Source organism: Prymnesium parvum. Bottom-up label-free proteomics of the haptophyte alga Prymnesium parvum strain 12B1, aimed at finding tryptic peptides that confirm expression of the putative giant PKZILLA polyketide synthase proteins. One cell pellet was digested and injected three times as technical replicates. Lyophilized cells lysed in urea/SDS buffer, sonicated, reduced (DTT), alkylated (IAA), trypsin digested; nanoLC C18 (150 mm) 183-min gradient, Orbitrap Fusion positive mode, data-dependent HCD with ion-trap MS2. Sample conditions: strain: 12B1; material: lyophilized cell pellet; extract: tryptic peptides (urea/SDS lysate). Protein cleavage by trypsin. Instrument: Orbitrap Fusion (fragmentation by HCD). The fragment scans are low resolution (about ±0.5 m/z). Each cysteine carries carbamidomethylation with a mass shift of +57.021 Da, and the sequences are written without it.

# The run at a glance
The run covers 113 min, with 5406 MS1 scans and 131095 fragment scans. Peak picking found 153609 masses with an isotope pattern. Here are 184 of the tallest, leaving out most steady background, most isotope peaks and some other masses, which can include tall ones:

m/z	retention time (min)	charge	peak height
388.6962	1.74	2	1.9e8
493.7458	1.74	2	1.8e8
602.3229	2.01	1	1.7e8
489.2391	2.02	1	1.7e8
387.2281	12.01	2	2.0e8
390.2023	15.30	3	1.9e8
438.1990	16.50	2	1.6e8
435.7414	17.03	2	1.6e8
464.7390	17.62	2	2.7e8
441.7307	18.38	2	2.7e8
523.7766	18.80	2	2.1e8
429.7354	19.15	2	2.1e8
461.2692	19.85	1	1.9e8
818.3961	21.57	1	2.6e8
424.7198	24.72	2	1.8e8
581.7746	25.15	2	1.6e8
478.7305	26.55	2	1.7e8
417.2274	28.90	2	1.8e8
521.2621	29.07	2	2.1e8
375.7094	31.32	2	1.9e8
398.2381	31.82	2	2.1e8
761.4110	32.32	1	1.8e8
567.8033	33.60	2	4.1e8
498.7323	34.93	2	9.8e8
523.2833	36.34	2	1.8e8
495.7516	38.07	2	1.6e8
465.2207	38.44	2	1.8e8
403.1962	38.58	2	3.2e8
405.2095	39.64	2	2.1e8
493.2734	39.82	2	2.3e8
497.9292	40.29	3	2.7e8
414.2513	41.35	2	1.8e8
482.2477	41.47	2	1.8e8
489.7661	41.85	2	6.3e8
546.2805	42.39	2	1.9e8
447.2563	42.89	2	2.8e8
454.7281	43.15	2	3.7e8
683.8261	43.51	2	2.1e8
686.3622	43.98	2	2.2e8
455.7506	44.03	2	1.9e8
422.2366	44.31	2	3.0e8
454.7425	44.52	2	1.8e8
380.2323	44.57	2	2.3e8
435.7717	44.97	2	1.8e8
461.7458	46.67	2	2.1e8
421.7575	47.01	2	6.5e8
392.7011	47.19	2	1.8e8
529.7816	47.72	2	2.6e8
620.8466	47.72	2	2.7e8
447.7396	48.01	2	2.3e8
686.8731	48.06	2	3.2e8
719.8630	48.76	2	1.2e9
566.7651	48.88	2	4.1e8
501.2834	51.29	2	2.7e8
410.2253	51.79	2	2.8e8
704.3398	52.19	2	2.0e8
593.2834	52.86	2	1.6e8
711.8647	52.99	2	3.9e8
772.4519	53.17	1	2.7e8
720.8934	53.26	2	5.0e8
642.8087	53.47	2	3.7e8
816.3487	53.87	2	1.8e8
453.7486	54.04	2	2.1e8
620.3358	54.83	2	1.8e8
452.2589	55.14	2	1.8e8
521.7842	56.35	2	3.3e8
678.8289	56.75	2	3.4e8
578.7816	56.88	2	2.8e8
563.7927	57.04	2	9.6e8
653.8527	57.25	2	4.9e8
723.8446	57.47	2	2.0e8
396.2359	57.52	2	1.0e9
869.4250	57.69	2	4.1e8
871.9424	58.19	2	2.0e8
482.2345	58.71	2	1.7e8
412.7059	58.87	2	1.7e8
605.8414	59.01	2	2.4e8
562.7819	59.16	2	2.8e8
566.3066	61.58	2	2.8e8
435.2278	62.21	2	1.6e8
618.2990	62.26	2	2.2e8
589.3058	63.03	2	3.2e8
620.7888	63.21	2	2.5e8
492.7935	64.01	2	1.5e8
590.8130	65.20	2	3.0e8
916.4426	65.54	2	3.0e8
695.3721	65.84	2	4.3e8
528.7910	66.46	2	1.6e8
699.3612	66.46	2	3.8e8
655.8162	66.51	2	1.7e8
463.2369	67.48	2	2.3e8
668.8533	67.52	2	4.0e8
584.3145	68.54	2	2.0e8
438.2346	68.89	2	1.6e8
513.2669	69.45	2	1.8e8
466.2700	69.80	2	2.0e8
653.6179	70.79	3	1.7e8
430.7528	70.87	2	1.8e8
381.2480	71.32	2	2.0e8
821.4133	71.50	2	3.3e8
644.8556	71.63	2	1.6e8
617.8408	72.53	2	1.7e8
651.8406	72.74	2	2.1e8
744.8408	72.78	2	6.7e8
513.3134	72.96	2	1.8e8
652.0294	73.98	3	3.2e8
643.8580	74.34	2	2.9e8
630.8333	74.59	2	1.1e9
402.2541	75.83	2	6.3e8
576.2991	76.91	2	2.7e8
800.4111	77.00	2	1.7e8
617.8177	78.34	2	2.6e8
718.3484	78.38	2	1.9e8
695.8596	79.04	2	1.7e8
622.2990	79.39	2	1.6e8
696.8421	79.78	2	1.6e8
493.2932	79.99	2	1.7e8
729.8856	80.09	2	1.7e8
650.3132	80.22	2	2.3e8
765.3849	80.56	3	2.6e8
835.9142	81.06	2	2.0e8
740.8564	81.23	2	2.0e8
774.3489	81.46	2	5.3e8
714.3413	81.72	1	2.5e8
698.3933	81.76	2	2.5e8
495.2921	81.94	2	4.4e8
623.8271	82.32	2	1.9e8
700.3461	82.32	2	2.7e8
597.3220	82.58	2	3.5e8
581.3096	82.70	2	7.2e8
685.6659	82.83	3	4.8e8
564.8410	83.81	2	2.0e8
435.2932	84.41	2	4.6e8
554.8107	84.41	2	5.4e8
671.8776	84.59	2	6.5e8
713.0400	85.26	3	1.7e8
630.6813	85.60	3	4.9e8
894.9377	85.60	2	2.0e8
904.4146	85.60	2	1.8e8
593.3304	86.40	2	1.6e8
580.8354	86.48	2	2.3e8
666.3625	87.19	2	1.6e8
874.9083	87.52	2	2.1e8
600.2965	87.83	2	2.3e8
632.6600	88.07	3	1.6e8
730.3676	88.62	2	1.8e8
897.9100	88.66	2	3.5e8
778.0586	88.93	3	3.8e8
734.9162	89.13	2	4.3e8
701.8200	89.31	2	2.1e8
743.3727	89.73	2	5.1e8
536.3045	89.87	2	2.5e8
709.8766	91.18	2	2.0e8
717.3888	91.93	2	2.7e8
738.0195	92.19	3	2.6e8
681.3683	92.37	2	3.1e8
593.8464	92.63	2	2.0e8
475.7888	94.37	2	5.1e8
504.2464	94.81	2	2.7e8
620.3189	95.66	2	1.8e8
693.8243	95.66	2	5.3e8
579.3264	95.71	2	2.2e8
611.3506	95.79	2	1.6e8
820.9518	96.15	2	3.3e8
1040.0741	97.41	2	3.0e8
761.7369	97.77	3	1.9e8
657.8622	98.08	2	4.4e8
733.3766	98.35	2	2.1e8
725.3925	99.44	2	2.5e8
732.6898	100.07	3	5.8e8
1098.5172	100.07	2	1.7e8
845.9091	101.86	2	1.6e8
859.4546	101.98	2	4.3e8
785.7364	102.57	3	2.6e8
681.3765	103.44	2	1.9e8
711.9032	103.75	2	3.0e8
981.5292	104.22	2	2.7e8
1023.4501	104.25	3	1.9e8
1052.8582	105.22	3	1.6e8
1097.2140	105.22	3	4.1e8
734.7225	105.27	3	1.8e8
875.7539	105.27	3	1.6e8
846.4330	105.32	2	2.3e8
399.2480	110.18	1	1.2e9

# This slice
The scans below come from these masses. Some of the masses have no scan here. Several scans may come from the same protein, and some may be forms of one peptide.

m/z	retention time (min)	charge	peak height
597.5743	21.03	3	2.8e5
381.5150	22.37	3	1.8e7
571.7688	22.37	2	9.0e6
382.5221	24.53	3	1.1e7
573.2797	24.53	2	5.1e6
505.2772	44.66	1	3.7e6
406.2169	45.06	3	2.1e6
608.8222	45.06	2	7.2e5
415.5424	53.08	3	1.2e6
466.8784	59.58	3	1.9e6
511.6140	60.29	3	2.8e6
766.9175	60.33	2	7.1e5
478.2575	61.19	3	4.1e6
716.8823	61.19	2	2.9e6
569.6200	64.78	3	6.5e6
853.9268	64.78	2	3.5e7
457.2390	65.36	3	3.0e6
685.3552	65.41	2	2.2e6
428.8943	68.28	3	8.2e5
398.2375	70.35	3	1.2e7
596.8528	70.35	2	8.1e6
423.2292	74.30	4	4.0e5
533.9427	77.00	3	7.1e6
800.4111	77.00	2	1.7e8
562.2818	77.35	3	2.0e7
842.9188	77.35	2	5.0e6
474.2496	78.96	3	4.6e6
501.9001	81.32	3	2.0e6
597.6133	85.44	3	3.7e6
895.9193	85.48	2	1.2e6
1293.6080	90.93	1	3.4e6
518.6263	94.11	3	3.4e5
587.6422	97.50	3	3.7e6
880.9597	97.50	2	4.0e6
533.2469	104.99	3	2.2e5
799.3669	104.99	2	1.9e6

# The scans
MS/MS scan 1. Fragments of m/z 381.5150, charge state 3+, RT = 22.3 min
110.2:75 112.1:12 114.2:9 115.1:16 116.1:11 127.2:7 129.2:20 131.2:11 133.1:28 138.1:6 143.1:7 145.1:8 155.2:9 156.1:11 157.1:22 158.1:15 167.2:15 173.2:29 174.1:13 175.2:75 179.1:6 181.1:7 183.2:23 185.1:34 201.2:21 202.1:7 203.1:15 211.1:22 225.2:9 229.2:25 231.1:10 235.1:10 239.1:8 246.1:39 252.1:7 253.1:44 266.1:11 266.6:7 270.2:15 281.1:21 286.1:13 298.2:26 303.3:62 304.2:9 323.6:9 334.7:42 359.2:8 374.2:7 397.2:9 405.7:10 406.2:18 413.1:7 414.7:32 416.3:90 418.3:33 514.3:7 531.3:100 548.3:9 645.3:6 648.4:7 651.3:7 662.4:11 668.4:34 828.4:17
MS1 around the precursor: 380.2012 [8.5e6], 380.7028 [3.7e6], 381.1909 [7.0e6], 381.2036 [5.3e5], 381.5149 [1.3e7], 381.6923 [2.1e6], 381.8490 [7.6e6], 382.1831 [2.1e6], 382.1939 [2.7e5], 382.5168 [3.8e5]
Suggested sequence: NSLCHDGLAR, probability 99%
Protein: 40S ribosomal protein S12 (AB1Y20_003893, A0AB34J5X5)
Annotation: 110.2: immonium H; 157.1: y1-H2O; 175.2: y1; 185.1: b2-NH3; 202.1: b2; 229.2: y2-NH3; 246.1: y2; 266.1: y5²⁺; 334.7: y6²⁺; 359.2: y3; 414.7: y7²⁺; 416.3: y4; 514.3: y5-NH3; 531.3: y5; 651.3: y6-NH3; 668.4: y6; 828.4: y7

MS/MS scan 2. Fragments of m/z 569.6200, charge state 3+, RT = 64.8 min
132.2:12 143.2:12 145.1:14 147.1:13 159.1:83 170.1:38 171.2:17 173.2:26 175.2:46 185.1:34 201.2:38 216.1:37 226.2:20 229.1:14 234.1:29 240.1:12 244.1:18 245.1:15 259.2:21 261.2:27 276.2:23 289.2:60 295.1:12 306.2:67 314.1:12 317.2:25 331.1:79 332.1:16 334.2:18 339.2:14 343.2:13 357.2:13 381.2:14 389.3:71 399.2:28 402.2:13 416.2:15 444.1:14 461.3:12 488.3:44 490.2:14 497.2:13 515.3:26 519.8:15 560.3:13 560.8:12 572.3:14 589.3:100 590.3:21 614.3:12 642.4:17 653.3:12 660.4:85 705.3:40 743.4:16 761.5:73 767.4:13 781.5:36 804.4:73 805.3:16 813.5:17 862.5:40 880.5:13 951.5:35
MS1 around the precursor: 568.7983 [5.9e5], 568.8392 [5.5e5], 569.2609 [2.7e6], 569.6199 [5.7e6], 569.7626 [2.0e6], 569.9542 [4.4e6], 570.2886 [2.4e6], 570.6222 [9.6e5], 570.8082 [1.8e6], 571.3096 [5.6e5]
Suggested sequence: TNDIAGDGTTTATVLTR, probability 99%
Protein: Uncharacterized protein (AB1Y20_020733, A0AB34JW33)
Annotation: 175.2: y1; 216.1: b2; 276.2: y2; 314.1: b3-NH3; 331.1: b3; 381.2: y7²⁺; 389.3: y3; 416.2: a4; 488.3: y4; 515.3: b5; 572.3: b6; 589.3: y5; 590.3: y5 13C; 642.4: y6-H2O; 660.4: y6; 743.4: y7-H2O; 761.5: y7; 862.5: y8

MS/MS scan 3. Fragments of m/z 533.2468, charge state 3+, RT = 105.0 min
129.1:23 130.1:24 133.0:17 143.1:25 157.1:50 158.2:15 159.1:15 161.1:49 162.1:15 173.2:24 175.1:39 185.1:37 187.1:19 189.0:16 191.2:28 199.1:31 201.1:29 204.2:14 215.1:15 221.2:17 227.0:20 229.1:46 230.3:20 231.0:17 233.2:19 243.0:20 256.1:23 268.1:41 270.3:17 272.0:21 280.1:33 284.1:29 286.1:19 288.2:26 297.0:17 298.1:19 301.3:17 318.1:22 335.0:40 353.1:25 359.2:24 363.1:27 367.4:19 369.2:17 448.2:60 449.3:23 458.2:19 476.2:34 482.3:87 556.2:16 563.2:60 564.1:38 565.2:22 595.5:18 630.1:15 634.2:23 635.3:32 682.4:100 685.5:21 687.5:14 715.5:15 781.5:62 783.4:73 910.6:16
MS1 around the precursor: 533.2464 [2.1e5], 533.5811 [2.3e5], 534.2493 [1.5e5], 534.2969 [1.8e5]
Suggested sequence: GMVESAIEFADICR, probability 99%
Protein: 4-hydroxy-3-methylbut-2-en-1-yl diphosphate synthase (ferredoxin), chloroplastic (AB1Y20_000361, A0AB34K8B9)
Annotation: 157.1: y1-H2O; 161.1: a2; 175.1: y1; 189.0: b2; 288.2: b3 or b6²⁺; 318.1: y2-NH3 or y5²⁺; 335.0: y2; 448.2: y3; 449.3: y3 13C; 563.2: y4; 634.2: y5; 781.5: y6

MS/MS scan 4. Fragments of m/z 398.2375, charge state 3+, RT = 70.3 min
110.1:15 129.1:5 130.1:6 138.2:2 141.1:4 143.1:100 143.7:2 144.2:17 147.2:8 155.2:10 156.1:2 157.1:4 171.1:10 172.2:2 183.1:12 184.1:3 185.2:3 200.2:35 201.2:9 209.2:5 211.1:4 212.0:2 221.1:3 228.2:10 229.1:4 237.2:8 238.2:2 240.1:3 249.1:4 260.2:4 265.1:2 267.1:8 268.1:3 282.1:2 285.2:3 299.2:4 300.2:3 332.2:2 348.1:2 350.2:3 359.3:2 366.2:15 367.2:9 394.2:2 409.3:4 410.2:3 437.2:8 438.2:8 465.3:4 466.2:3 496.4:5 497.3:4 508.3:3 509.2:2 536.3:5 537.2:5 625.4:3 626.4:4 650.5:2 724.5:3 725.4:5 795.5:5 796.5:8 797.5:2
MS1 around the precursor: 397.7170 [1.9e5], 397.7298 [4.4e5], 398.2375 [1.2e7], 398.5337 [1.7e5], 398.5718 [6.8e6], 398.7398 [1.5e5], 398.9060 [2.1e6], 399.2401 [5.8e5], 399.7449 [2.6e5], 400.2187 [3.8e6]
Suggested sequence: GINLAVEHVLK, probability 99%
Protein: Uncharacterized protein (AB1Y20_020733, A0AB34JW33)
Annotation: 110.1: immonium H; 143.1: a2; 147.2: y1; 171.1: b2; 260.2: y2; 285.2: b3; 359.3: y3; 496.4: y4; 625.4: y5; 724.5: y6; 795.5: y7

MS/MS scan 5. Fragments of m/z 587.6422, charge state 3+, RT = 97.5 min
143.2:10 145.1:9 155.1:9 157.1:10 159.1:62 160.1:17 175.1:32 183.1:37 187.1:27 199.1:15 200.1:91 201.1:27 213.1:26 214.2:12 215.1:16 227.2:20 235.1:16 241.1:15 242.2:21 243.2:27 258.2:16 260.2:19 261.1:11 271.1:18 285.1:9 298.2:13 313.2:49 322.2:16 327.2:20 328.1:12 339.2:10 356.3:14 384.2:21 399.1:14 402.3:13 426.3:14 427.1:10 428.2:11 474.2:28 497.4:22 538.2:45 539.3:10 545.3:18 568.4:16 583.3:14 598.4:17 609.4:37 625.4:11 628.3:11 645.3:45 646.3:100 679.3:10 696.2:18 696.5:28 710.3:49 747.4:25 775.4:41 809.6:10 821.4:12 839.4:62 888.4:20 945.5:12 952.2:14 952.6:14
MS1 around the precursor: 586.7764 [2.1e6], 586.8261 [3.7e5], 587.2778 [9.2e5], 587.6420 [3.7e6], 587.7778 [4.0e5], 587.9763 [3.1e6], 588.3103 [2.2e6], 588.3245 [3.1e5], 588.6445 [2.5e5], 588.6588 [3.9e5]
Suggested sequence: AQILAAAGIIETASEM(ox)R, probability 99%
Protein: Uncharacterized protein (AB1Y20_018575, A0AB34JQB4)
Annotation: 157.1: y1-H2O or b3²⁺; 175.1: y1; 183.1: b2-NH3; 200.1: b2; 313.2: b3; 322.2: y2; 426.3: b4; 538.2: y4; 539.3: y4 13C; 568.4: b6; 609.4: y5; 710.3: y6; 821.4: y7-H2O; 839.4: y7; 952.6: y8

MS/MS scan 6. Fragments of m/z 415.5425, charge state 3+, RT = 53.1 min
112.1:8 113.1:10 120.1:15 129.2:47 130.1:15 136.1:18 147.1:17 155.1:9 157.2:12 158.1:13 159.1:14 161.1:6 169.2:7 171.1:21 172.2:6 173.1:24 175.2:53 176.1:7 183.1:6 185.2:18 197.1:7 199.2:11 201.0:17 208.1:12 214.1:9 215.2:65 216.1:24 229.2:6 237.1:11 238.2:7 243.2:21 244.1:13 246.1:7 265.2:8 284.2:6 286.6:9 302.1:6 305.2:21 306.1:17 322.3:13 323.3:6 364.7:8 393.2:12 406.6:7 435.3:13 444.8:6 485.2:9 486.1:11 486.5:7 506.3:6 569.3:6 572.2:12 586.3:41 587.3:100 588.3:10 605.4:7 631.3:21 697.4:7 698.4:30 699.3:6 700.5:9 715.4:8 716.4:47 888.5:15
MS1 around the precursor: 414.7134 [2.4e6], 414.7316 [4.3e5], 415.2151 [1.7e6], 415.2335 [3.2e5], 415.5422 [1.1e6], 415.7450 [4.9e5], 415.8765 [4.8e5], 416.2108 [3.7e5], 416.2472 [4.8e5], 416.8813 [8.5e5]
Suggested sequence: AEGVGMQHFIR, probability 95%
Protein: Uncharacterized protein (AB1Y20_008046, A0AB34ISK7)
Annotation: 120.1: immonium F; 157.2: y1-H2O; 158.1: y1-NH3; 173.1: a2; 175.2: y1; 183.1: b2-H2O; 201.0: b2; 208.1: b5²⁺; 435.3: y3; 444.8: y7²⁺; 572.2: y4; 587.3: y10²⁺; 700.5: y5; 888.5: y7

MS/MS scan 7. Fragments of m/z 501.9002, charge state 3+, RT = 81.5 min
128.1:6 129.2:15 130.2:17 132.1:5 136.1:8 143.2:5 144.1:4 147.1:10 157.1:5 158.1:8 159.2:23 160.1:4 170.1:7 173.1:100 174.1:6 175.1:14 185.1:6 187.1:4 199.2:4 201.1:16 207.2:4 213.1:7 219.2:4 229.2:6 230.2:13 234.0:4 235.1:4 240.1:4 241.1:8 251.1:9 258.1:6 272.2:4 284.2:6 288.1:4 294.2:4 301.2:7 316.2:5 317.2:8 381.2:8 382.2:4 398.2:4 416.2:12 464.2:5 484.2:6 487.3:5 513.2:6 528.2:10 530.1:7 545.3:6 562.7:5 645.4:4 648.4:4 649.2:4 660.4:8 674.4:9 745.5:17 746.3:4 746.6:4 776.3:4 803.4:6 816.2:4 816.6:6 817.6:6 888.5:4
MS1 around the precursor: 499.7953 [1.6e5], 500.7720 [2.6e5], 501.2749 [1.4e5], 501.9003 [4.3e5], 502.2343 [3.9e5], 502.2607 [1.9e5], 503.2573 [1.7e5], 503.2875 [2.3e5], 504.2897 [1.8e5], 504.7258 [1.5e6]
Suggested sequence: SLDYHNFVFSM(ox)K, probability 99%
Protein: 4-hydroxy-3-methylbut-2-en-1-yl diphosphate synthase (ferredoxin), chloroplastic (AB1Y20_000361, A0AB34K8B9)
Annotation: 129.2: y1-H2O; 130.2: y1-NH3; 136.1: immonium Y; 147.1: y1; 173.1: a2; 201.1: b2; 294.2: y2; 316.2: b3; 381.2: y3; 513.2: y8²⁺; 528.2: y4; 888.5: y7

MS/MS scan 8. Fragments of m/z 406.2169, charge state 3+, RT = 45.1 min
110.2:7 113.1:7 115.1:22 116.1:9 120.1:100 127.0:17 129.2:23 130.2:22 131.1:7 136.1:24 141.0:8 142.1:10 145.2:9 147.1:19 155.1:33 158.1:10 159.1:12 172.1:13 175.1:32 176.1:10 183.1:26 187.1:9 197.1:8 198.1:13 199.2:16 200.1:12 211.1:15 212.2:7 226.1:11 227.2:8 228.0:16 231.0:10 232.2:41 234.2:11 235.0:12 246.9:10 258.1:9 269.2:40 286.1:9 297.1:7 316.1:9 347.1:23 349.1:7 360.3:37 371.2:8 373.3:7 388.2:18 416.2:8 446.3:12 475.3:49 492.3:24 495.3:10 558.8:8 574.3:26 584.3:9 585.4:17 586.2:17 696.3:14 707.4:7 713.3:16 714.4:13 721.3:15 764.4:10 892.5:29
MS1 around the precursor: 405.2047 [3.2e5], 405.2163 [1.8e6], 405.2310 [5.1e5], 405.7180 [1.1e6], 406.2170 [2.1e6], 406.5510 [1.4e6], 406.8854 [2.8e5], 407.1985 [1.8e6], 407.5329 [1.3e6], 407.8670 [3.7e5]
Suggested sequence: INPGNFVDGRK, probability 99%
Protein: 4-hydroxy-3-methylbut-2-en-1-yl diphosphate synthase (ferredoxin), chloroplastic (AB1Y20_000361, A0AB34K8B9)
Annotation: 120.1: immonium F; 147.1: y1; 211.1: b2-NH3; 297.1: a3; 360.3: y3; 475.3: y4; 495.3: y9²⁺; 574.3: y5; 721.3: y6; 892.5: y8

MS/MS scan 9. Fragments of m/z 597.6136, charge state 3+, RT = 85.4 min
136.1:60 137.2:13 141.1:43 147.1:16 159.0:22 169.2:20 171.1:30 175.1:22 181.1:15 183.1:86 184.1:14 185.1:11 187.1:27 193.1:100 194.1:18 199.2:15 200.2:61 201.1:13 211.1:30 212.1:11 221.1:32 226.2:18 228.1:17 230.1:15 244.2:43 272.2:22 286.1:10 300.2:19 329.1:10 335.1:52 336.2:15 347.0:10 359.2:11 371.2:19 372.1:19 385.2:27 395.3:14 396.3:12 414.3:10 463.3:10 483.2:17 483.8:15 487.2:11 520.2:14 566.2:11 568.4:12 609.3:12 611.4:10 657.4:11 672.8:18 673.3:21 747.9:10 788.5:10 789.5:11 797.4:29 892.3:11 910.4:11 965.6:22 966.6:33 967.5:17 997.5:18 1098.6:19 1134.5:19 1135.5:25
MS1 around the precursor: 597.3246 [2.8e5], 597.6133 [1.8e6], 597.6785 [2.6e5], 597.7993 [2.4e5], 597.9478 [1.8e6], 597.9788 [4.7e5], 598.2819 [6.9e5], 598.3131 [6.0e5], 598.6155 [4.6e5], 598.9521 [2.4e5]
Suggested sequence: GYNIPLCADMHFQPK, probability 99%
Protein: 4-hydroxy-3-methylbut-2-en-1-yl diphosphate synthase (ferredoxin), chloroplastic (AB1Y20_000361, A0AB34K8B9)
Annotation: 136.1: immonium Y; 147.1: y1; 193.1: a2; 221.1: b2; 226.2: y2-H2O; 244.2: y2; 335.1: b3; 487.2: y8²⁺; 568.4: b10²⁺; 672.8: y11²⁺; 1135.5: b10

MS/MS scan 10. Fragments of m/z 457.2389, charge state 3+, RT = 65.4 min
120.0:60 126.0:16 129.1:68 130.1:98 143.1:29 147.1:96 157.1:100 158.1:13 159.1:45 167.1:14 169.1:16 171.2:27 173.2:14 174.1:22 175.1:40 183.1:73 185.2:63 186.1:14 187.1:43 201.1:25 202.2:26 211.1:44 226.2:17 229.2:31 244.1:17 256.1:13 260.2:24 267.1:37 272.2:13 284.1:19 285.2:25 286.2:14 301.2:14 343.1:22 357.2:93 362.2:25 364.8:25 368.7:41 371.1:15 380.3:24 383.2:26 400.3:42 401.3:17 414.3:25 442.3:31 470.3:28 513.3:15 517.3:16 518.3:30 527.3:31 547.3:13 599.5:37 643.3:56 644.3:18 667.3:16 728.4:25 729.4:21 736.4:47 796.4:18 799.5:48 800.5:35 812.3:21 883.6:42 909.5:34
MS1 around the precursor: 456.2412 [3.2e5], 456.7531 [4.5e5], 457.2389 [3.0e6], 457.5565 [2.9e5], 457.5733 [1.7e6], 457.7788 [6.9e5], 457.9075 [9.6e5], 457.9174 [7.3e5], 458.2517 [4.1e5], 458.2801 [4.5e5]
Suggested sequence: SNGEVFHELPIK, probability 99%
Protein: Eukaryotic translation initiation factor 3 subunit H (AB1Y20_008616, A0AB34IRS1)
Annotation: 120.0: immonium F; 129.1: y1-H2O; 147.1: y1; 174.1: a2; 202.2: b2; 260.2: y2; 357.2: y3; 368.7: y6²⁺; 371.1: b4-NH3; 442.3: y7²⁺; 470.3: y4; 599.5: y5; 736.4: y6; 883.6: y7

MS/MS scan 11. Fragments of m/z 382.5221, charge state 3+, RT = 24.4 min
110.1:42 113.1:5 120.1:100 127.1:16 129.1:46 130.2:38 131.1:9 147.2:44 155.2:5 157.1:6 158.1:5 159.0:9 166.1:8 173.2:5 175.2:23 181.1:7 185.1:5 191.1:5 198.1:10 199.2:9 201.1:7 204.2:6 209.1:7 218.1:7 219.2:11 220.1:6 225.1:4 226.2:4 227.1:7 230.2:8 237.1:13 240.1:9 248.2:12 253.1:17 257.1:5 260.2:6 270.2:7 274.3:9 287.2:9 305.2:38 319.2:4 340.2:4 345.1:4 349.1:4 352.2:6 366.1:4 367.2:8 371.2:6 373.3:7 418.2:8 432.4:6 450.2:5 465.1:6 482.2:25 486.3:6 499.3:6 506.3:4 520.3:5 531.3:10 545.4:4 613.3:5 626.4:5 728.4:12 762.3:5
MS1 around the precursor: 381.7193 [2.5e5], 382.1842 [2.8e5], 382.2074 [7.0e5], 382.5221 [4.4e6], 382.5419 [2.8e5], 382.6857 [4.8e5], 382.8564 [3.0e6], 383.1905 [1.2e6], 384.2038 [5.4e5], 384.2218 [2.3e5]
Suggested sequence: FVHDNDLGTK, probability 99%
Protein: F5/8 type C domain-containing protein (AB1Y20_019181, A0AB34JTA6)
Annotation: 110.1: immonium H; 120.1: immonium F; 129.1: y1-H2O; 147.2: y1; 219.2: a2; 230.2: y2-H2O; 248.2: y2; 287.2: y3-H2O; 305.2: y3; 418.2: y4; 499.3: b4; 613.3: b5; 728.4: b6; 762.3: y7

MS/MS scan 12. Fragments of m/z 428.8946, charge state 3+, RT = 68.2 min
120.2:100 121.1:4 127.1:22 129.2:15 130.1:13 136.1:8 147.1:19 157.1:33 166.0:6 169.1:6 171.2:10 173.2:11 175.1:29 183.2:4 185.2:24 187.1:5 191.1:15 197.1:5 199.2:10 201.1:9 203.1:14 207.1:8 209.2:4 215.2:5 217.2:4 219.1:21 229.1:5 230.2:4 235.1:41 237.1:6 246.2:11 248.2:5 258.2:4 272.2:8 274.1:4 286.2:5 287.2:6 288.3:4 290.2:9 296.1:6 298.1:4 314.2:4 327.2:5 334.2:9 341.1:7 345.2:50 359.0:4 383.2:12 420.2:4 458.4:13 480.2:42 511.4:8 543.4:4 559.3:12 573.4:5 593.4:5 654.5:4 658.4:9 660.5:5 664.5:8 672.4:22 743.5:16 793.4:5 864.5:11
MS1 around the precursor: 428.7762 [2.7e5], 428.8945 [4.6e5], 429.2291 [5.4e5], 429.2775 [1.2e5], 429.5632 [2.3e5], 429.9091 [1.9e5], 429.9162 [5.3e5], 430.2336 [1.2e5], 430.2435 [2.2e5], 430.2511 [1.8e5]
Suggested sequence: FAAMAEALPHVK, probability 99%
Protein: Thioredoxin domain-containing protein (AB1Y20_019199, A0AB34JUF4)
Annotation: 120.2: immonium F; 129.2: y1-H2O; 147.1: y1; 191.1: a2; 201.1: b2-H2O; 219.1: b2; 246.2: y2; 272.2: b3-H2O; 290.2: b3; 383.2: y3; 480.2: y4; 511.4: b10-H2O²⁺; 593.4: y5; 664.5: y6; 793.4: y7; 864.5: y8

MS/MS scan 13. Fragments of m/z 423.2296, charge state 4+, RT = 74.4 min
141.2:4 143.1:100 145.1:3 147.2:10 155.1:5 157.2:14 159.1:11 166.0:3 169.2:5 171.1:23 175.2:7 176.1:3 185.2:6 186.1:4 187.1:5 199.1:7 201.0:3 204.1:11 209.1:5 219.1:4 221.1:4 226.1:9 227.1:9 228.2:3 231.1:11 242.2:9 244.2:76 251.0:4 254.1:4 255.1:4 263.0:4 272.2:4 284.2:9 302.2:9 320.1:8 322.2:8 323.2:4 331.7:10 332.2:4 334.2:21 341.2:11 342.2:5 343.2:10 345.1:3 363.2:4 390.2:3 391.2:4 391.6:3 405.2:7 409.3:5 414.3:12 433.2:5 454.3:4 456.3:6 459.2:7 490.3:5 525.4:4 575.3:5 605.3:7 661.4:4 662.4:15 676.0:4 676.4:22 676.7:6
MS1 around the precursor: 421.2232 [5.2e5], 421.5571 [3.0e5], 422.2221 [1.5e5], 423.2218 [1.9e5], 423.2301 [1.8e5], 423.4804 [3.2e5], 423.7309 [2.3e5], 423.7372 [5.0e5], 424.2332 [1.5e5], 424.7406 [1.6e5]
Suggested sequence: FTAPEGAVAAIHAIHGK, probability 99%
Protein: Uncharacterized protein (AB1Y20_013799, A0AB34IDZ1)
Annotation: 147.2: y1; 171.1: y3²⁺; 187.1: y2-NH3; 204.1: y2; 221.1: a2; 231.1: b2-H2O; 302.2: b3-H2O or b6²⁺; 320.1: b3; 331.7: y6²⁺; 341.2: y3; 454.3: y4; 662.4: y6

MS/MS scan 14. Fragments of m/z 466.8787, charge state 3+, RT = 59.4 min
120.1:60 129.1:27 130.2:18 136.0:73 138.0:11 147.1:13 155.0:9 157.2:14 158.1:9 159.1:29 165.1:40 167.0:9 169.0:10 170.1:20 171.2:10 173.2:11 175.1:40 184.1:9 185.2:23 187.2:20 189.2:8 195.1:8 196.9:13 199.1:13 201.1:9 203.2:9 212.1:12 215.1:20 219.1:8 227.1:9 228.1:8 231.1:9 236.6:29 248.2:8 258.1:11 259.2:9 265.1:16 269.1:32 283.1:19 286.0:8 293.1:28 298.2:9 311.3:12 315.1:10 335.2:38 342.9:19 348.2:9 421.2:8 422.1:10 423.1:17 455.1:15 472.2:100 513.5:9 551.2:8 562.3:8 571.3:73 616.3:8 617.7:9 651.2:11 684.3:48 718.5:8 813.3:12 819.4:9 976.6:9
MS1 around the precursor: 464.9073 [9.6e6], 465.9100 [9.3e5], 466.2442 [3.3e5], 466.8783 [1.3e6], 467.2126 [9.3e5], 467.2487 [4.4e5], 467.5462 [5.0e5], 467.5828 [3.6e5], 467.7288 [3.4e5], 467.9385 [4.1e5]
Suggested sequence: M(ox)QFYEIVHCR, probability 99%
Protein: Major facilitator superfamily (MFS) profile domain-containing protein (AB1Y20_006015, A0AB34J220)
Annotation: 120.1: immonium F; 136.0: immonium Y; 175.1: y1; 236.6: y3²⁺; 248.2: a2; 258.1: b2-H2O; 286.0: y4²⁺; 335.2: y2; 342.9: y5²⁺; 423.1: b3; 472.2: y3; 562.3: y8²⁺; 571.3: y4; 684.3: y5; 813.3: y6; 976.6: y7

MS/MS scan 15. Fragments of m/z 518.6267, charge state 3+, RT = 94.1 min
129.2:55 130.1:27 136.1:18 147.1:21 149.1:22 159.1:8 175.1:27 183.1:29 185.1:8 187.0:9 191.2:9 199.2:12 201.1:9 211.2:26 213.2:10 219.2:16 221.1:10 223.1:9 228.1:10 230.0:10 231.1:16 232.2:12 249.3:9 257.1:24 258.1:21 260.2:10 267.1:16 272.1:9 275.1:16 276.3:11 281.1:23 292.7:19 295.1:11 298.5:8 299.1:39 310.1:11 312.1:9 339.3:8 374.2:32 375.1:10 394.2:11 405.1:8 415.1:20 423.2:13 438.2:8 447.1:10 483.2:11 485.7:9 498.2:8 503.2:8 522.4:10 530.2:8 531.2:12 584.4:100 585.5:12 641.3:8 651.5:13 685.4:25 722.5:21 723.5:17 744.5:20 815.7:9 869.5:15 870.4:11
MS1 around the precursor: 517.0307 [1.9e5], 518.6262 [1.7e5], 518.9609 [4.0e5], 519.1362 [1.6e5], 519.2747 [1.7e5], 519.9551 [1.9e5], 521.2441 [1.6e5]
Suggested sequence: KFFVEAFTPLVQK, probability 99%
Protein: 4-hydroxy-3-methylbut-2-en-1-yl diphosphate synthase (ferredoxin), chloroplastic (AB1Y20_000361, A0AB34K8B9)
Annotation: 129.2: y1-H2O; 147.1: y1; 257.1: y2-H2O; 275.1: y2; 374.2: y3; 375.1: y3 13C; 423.2: b3; 485.7: b8²⁺; 522.4: b4; 584.4: y5; 585.5: y5 13C; 685.4: y6; 722.5: b6; 869.5: b7

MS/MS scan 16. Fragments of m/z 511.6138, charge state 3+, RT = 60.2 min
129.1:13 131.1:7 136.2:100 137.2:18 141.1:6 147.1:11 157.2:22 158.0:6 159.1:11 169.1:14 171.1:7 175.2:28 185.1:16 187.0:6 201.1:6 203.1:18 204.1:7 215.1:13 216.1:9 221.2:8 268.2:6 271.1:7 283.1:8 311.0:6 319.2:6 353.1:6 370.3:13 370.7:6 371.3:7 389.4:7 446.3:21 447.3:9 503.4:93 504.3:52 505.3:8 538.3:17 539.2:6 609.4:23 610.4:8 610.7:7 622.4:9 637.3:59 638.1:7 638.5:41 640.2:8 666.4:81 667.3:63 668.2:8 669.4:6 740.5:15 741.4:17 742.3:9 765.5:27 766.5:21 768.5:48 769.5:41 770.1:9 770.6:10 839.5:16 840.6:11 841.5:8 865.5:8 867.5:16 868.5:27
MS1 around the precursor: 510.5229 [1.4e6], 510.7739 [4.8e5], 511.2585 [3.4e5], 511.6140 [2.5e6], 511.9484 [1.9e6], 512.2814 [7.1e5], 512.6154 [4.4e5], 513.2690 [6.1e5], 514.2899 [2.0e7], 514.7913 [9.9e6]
Suggested sequence: VNRPAVMVYGGTIR, probability 99%
Protein: dihydroxy-acid dehydratase (AB1Y20_002316, A0AB34J8S5)
Annotation: 136.2: immonium Y; 157.2: y1-H2O; 175.2: y1; 319.2: b6²⁺; 370.3: b3; 389.4: y3; 446.3: y4; 503.4: y5; 538.3: b5; 539.2: b5 13C; 609.4: a6; 637.3: b6; 638.1: b6 13C; 666.4: y6; 765.5: y7; 768.5: b7; 867.5: b8

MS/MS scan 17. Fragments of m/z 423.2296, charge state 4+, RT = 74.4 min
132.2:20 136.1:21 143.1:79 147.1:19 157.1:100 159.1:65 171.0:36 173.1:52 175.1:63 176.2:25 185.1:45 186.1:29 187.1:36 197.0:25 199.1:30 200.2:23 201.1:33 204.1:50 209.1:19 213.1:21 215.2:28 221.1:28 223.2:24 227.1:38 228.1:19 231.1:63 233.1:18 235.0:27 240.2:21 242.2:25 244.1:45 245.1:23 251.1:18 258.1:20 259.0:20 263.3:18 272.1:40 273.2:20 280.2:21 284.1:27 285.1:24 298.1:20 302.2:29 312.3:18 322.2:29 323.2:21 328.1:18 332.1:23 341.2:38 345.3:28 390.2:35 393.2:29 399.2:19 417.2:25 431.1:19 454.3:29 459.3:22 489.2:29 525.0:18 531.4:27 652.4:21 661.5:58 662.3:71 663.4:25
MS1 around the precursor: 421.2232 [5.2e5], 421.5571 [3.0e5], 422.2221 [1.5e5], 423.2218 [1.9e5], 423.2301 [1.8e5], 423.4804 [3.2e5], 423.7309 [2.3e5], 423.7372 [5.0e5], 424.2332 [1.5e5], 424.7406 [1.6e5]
The same precursor as scan 13 and at about the same time. Recurring here: scan 13's y1, y2, y3, y4 and y6.
Suggested sequence: FTAPEGAVAAIHAIHGK, probability 99%
Protein: Uncharacterized protein (AB1Y20_013799, A0AB34IDZ1)
Annotation: 147.1: y1; 204.1: y2; 221.1: a2; 302.2: b3-H2O or b6²⁺; 341.2: y3; 417.2: b4; 454.3: y4; 459.3: y9²⁺; 662.3: y6; 663.4: y6 13C

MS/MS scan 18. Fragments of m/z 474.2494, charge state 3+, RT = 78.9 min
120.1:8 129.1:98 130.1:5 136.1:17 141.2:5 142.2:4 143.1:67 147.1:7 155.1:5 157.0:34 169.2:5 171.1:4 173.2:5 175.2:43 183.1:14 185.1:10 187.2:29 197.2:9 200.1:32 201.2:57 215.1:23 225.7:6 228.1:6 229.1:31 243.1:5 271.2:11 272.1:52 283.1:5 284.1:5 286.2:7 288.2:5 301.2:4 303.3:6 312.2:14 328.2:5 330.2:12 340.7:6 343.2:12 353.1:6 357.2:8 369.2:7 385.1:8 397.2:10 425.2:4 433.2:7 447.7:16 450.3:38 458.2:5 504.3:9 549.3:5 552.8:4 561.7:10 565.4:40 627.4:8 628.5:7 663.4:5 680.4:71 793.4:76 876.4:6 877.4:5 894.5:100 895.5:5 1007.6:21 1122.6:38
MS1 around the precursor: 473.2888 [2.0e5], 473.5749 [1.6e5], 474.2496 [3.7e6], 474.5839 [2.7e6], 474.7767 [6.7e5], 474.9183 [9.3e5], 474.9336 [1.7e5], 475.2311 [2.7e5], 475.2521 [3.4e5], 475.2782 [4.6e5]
Suggested sequence: AAGVDLTLDDFKR, probability 99%
Protein: dihydroxy-acid dehydratase (AB1Y20_002316, A0AB34J8S5)
Annotation: 120.1: immonium F; 143.1: b2; 175.2: y1; 183.1: b3-NH3; 200.1: b3; 225.7: y3²⁺; 271.2: a4; 286.2: y2-NH3; 303.3: y2; 340.7: y5²⁺; 397.2: y6²⁺; 447.7: y7²⁺; 450.3: y3; 504.3: y8²⁺; 552.8: y9-H2O²⁺; 561.7: y9²⁺; 565.4: y4; 663.4: y5-NH3; 680.4: y5; 793.4: y6; 894.5: y7; 895.5: y7 13C; 1007.6: y8; 1122.6: y9

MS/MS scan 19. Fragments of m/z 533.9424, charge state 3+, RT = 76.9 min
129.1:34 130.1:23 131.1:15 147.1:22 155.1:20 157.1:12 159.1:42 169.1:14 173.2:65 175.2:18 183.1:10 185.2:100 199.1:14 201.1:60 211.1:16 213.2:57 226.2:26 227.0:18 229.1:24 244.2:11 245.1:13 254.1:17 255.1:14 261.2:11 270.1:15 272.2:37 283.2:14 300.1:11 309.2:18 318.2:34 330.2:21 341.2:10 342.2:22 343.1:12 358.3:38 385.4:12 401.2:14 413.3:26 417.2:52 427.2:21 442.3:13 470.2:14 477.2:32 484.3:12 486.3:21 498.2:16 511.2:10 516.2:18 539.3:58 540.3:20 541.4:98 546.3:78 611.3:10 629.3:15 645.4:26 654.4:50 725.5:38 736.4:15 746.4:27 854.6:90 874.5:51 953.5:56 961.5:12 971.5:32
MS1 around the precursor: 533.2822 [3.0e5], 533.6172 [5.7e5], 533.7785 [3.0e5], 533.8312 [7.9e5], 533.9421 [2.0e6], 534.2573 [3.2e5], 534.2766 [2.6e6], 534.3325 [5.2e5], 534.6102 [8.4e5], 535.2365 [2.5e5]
Suggested sequence: ASIEDLPGATVEVGNK, probability 99%
Protein: Uncharacterized protein (AB1Y20_018575, A0AB34JQB4)
Annotation: 129.1: y1-H2O; 147.1: y1; 159.1: b2; 244.2: a3 or y2-NH3; 261.2: y2; 272.2: b3; 318.2: y3; 401.2: b4; 417.2: y4; 486.3: y10²⁺; 498.2: b5-H2O; 516.2: b5; 546.3: y5; 611.3: b6-H2O; 629.3: b6; 645.4: y6; 746.4: y7; 874.5: y9; 971.5: y10

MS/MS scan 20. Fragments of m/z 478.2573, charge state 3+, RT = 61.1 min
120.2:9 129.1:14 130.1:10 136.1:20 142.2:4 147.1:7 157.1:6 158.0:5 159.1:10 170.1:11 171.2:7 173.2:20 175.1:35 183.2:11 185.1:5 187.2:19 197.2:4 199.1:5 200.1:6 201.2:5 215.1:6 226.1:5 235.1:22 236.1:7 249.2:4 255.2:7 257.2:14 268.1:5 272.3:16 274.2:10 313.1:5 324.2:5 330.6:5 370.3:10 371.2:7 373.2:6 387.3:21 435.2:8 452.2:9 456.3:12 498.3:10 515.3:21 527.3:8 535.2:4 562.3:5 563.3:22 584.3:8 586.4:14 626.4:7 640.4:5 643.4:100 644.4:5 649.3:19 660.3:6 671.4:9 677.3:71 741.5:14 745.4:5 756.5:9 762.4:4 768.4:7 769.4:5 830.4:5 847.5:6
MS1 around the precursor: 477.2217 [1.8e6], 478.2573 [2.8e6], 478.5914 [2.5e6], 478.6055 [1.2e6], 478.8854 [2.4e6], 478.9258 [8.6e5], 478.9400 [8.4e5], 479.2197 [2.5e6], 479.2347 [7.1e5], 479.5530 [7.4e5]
Suggested sequence: DRYQNIGAQLVR, probability 99%
Protein: Uncharacterized protein (AB1Y20_020733, A0AB34JW33)
Annotation: 136.1: immonium Y; 157.1: y1-H2O; 175.1: y1; 255.2: b2-NH3; 257.2: y2-NH3; 272.3: b2; 274.2: y2; 387.3: y3; 435.2: b3; 498.3: y4-NH3; 515.3: y4; 563.3: b4; 586.4: y5; 626.4: y6-NH3; 643.4: y6; 644.4: y6 13C; 649.3: a5; 660.3: b5-NH3; 677.3: b5; 756.5: y7; 830.4: b7-NH3; 847.5: b7

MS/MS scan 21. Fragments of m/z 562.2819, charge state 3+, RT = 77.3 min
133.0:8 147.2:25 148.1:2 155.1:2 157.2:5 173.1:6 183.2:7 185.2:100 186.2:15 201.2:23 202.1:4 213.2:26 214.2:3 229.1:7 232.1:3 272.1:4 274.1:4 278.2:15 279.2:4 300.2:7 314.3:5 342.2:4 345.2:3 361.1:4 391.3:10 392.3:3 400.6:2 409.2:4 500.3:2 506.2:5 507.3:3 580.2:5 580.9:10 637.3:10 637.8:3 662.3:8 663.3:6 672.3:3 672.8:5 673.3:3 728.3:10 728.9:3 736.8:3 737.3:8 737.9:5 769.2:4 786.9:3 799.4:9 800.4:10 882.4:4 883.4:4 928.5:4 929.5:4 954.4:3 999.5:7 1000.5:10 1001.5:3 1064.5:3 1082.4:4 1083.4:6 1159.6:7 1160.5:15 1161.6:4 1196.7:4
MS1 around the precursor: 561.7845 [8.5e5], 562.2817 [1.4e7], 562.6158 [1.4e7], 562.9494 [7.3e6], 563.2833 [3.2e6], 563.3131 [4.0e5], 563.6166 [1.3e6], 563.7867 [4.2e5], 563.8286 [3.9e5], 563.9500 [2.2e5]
Suggested sequence: LVEALCAEHGVDLMK, probability 99%
Protein: 40S ribosomal protein S12 (AB1Y20_003893, A0AB34J5X5)
Annotation: 147.2: y1; 185.2: a2; 213.2: b2; 278.2: y2; 314.3: a3; 342.2: b3; 391.3: y3; 392.3: y3 13C; 500.3: y9²⁺; 506.2: y4; 580.2: y10²⁺; 637.3: y11²⁺; 662.3: y6; 728.3: y13-NH3²⁺ or y13-H2O²⁺; 737.3: y13²⁺; 799.4: y7; 928.5: y8; 999.5: y9; 1159.6: y10

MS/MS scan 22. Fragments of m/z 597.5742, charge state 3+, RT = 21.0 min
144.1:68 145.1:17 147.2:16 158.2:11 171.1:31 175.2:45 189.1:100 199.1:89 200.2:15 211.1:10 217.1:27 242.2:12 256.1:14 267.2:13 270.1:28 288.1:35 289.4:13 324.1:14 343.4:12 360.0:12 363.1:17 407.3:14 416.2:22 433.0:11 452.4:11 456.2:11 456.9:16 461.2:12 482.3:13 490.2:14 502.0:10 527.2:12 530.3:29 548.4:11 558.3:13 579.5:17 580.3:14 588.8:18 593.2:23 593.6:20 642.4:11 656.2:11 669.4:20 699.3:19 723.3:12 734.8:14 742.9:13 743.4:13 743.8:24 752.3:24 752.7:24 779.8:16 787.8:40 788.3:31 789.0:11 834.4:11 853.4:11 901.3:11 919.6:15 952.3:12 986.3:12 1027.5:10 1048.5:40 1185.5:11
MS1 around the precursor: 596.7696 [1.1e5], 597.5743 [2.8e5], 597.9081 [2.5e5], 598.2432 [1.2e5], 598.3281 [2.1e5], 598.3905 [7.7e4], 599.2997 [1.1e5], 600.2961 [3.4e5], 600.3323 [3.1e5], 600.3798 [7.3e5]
Suggested sequence: DTACGTHENCDNGALR, probability 99%
Protein: Transporter (AB1Y20_006814, A0AB34J0X7)
Annotation: 175.2: y1; 189.1: a2; 199.1: b2-H2O; 217.1: b2; 270.1: b3-H2O or y2-H2O; 288.1: y2 or b3; 416.2: y4; 530.3: y5; 593.2: y10²⁺; 752.3: y13²⁺ or b14²⁺; 787.8: y14²⁺; 986.3: b9; 1048.5: y9; 1185.5: y10

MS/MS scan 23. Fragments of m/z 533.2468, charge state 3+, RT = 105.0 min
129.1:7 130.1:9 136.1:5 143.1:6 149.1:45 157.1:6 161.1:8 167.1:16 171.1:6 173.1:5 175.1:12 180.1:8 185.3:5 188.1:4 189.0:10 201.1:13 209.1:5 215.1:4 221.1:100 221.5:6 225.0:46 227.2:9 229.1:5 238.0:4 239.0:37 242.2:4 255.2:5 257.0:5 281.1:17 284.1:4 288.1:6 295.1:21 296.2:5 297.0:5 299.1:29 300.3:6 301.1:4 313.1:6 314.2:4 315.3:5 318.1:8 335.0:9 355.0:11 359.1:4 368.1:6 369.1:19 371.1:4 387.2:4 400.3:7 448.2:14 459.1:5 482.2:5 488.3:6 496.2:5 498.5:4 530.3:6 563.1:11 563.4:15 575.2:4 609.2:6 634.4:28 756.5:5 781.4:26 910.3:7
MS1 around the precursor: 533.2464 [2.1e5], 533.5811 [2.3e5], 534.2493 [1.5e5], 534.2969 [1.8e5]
Same precursor as scan 3 and at about the same time. Shared peaks include scan 3's b2, y1, y2, y3, y4, y5 and y6.
Suggested sequence: GMVESAIEFADICR, probability 99%
Protein: 4-hydroxy-3-methylbut-2-en-1-yl diphosphate synthase (ferredoxin), chloroplastic (AB1Y20_000361, A0AB34K8B9)
Annotation: 157.1: y1-H2O; 161.1: a2; 171.1: b2-H2O; 175.1: y1; 189.0: b2; 225.0: y3²⁺; 288.1: b3; 318.1: y2-NH3 or y5²⁺; 335.0: y2; 448.2: y3; 563.4: y4; 575.2: b6; 634.4: y5; 781.4: y6; 910.3: y7

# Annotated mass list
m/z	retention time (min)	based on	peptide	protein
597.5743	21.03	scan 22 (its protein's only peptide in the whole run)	DTACGTHENCDNGALR	Transporter (A0AB34J0X7) (rests on one peptide)
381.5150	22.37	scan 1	NSLCHDGLAR	40S ribosomal protein S12 (A0AB34J5X5)
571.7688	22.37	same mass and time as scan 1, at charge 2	NSLCHDGLAR	40S ribosomal protein S12 (A0AB34J5X5)
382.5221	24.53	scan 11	FVHDNDLGTK	F5/8 type C domain-containing protein (A0AB34JTA6)
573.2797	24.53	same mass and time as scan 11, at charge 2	FVHDNDLGTK	F5/8 type C domain-containing protein (A0AB34JTA6)
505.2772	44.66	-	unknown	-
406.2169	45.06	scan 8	INPGNFVDGRK	4-hydroxy-3-methylbut-2-en-1-yl diphosphate synthase (ferredoxin), chloroplastic (A0AB34K8B9)
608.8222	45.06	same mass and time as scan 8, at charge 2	INPGNFVDGRK	4-hydroxy-3-methylbut-2-en-1-yl diphosphate synthase (ferredoxin), chloroplastic (A0AB34K8B9)
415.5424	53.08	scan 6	AEGVGMQHFIR	Uncharacterized protein (A0AB34ISK7)
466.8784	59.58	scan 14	M(ox)QFYEIVHCR	Major facilitator superfamily (MFS) profile domain-containing protein (A0AB34J220)
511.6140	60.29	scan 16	VNRPAVMVYGGTIR	dihydroxy-acid dehydratase (A0AB34J8S5)
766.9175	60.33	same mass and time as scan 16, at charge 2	VNRPAVMVYGGTIR	dihydroxy-acid dehydratase (A0AB34J8S5)
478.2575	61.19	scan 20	DRYQNIGAQLVR	Uncharacterized protein (A0AB34JW33)
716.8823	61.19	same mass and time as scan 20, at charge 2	DRYQNIGAQLVR	Uncharacterized protein (A0AB34JW33)
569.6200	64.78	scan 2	TNDIAGDGTTTATVLTR	Uncharacterized protein (A0AB34JW33)
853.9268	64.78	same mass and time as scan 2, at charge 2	TNDIAGDGTTTATVLTR	Uncharacterized protein (A0AB34JW33)
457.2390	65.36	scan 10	SNGEVFHELPIK	Eukaryotic translation initiation factor 3 subunit H (A0AB34IRS1)
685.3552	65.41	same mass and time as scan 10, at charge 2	SNGEVFHELPIK	Eukaryotic translation initiation factor 3 subunit H (A0AB34IRS1)
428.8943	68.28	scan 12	FAAMAEALPHVK	Thioredoxin domain-containing protein (A0AB34JUF4)
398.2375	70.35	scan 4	GINLAVEHVLK	Uncharacterized protein (A0AB34JW33)
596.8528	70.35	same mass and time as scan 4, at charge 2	GINLAVEHVLK	Uncharacterized protein (A0AB34JW33)
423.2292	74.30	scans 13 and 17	FTAPEGAVAAIHAIHGK	Uncharacterized protein (A0AB34IDZ1)
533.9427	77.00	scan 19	ASIEDLPGATVEVGNK	Uncharacterized protein (A0AB34JQB4)
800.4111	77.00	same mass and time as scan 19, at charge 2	ASIEDLPGATVEVGNK	Uncharacterized protein (A0AB34JQB4)
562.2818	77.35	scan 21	LVEALCAEHGVDLMK	40S ribosomal protein S12 (A0AB34J5X5)
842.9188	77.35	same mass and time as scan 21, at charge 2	LVEALCAEHGVDLMK	40S ribosomal protein S12 (A0AB34J5X5)
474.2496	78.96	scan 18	AAGVDLTLDDFKR	dihydroxy-acid dehydratase (A0AB34J8S5)
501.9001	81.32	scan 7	SLDYHNFVFSM(ox)K	4-hydroxy-3-methylbut-2-en-1-yl diphosphate synthase (ferredoxin), chloroplastic (A0AB34K8B9)
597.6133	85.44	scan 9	GYNIPLCADMHFQPK	4-hydroxy-3-methylbut-2-en-1-yl diphosphate synthase (ferredoxin), chloroplastic (A0AB34K8B9)
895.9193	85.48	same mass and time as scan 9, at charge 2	GYNIPLCADMHFQPK	4-hydroxy-3-methylbut-2-en-1-yl diphosphate synthase (ferredoxin), chloroplastic (A0AB34K8B9)
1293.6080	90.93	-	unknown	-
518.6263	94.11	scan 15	KFFVEAFTPLVQK	4-hydroxy-3-methylbut-2-en-1-yl diphosphate synthase (ferredoxin), chloroplastic (A0AB34K8B9)
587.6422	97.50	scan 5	AQILAAAGIIETASEM(ox)R	Uncharacterized protein (A0AB34JQB4)
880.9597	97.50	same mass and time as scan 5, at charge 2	AQILAAAGIIETASEM(ox)R	Uncharacterized protein (A0AB34JQB4)
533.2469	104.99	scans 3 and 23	GMVESAIEFADICR	4-hydroxy-3-methylbut-2-en-1-yl diphosphate synthase (ferredoxin), chloroplastic (A0AB34K8B9)
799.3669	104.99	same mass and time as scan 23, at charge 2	GMVESAIEFADICR	4-hydroxy-3-methylbut-2-en-1-yl diphosphate synthase (ferredoxin), chloroplastic (A0AB34K8B9)

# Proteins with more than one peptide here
- Scans 1 and 21: 2 peptides of 40S ribosomal protein S12 (AB1Y20_003893, A0AB34J5X5). These scans cover residues 35-44 and 75-89 of its 142 residues.
- Scans 2, 4 and 20: 3 peptides of Uncharacterized protein (AB1Y20_020733, A0AB34JW33). These scans cover residues 86-97, 103-119 and 141-151 of its 572 residues.
- Scans 3, 7, 8, 9, 15 and 23: 5 peptides of 4-hydroxy-3-methylbut-2-en-1-yl diphosphate synthase (ferredoxin), chloroplastic (AB1Y20_000361, A0AB34K8B9). These scans cover residues 149-163, 177-187, 205-217 and 248-273 of its 743 residues.
- Scans 5 and 19: 2 peptides of Uncharacterized protein (AB1Y20_018575, A0AB34JQB4). These scans cover residues 32-47 and 126-142 of its 197 residues.
- Scans 16 and 18: 2 peptides of dihydroxy-acid dehydratase (AB1Y20_002316, A0AB34J8S5). These scans cover residues 191-204 and 351-363 of its 625 residues.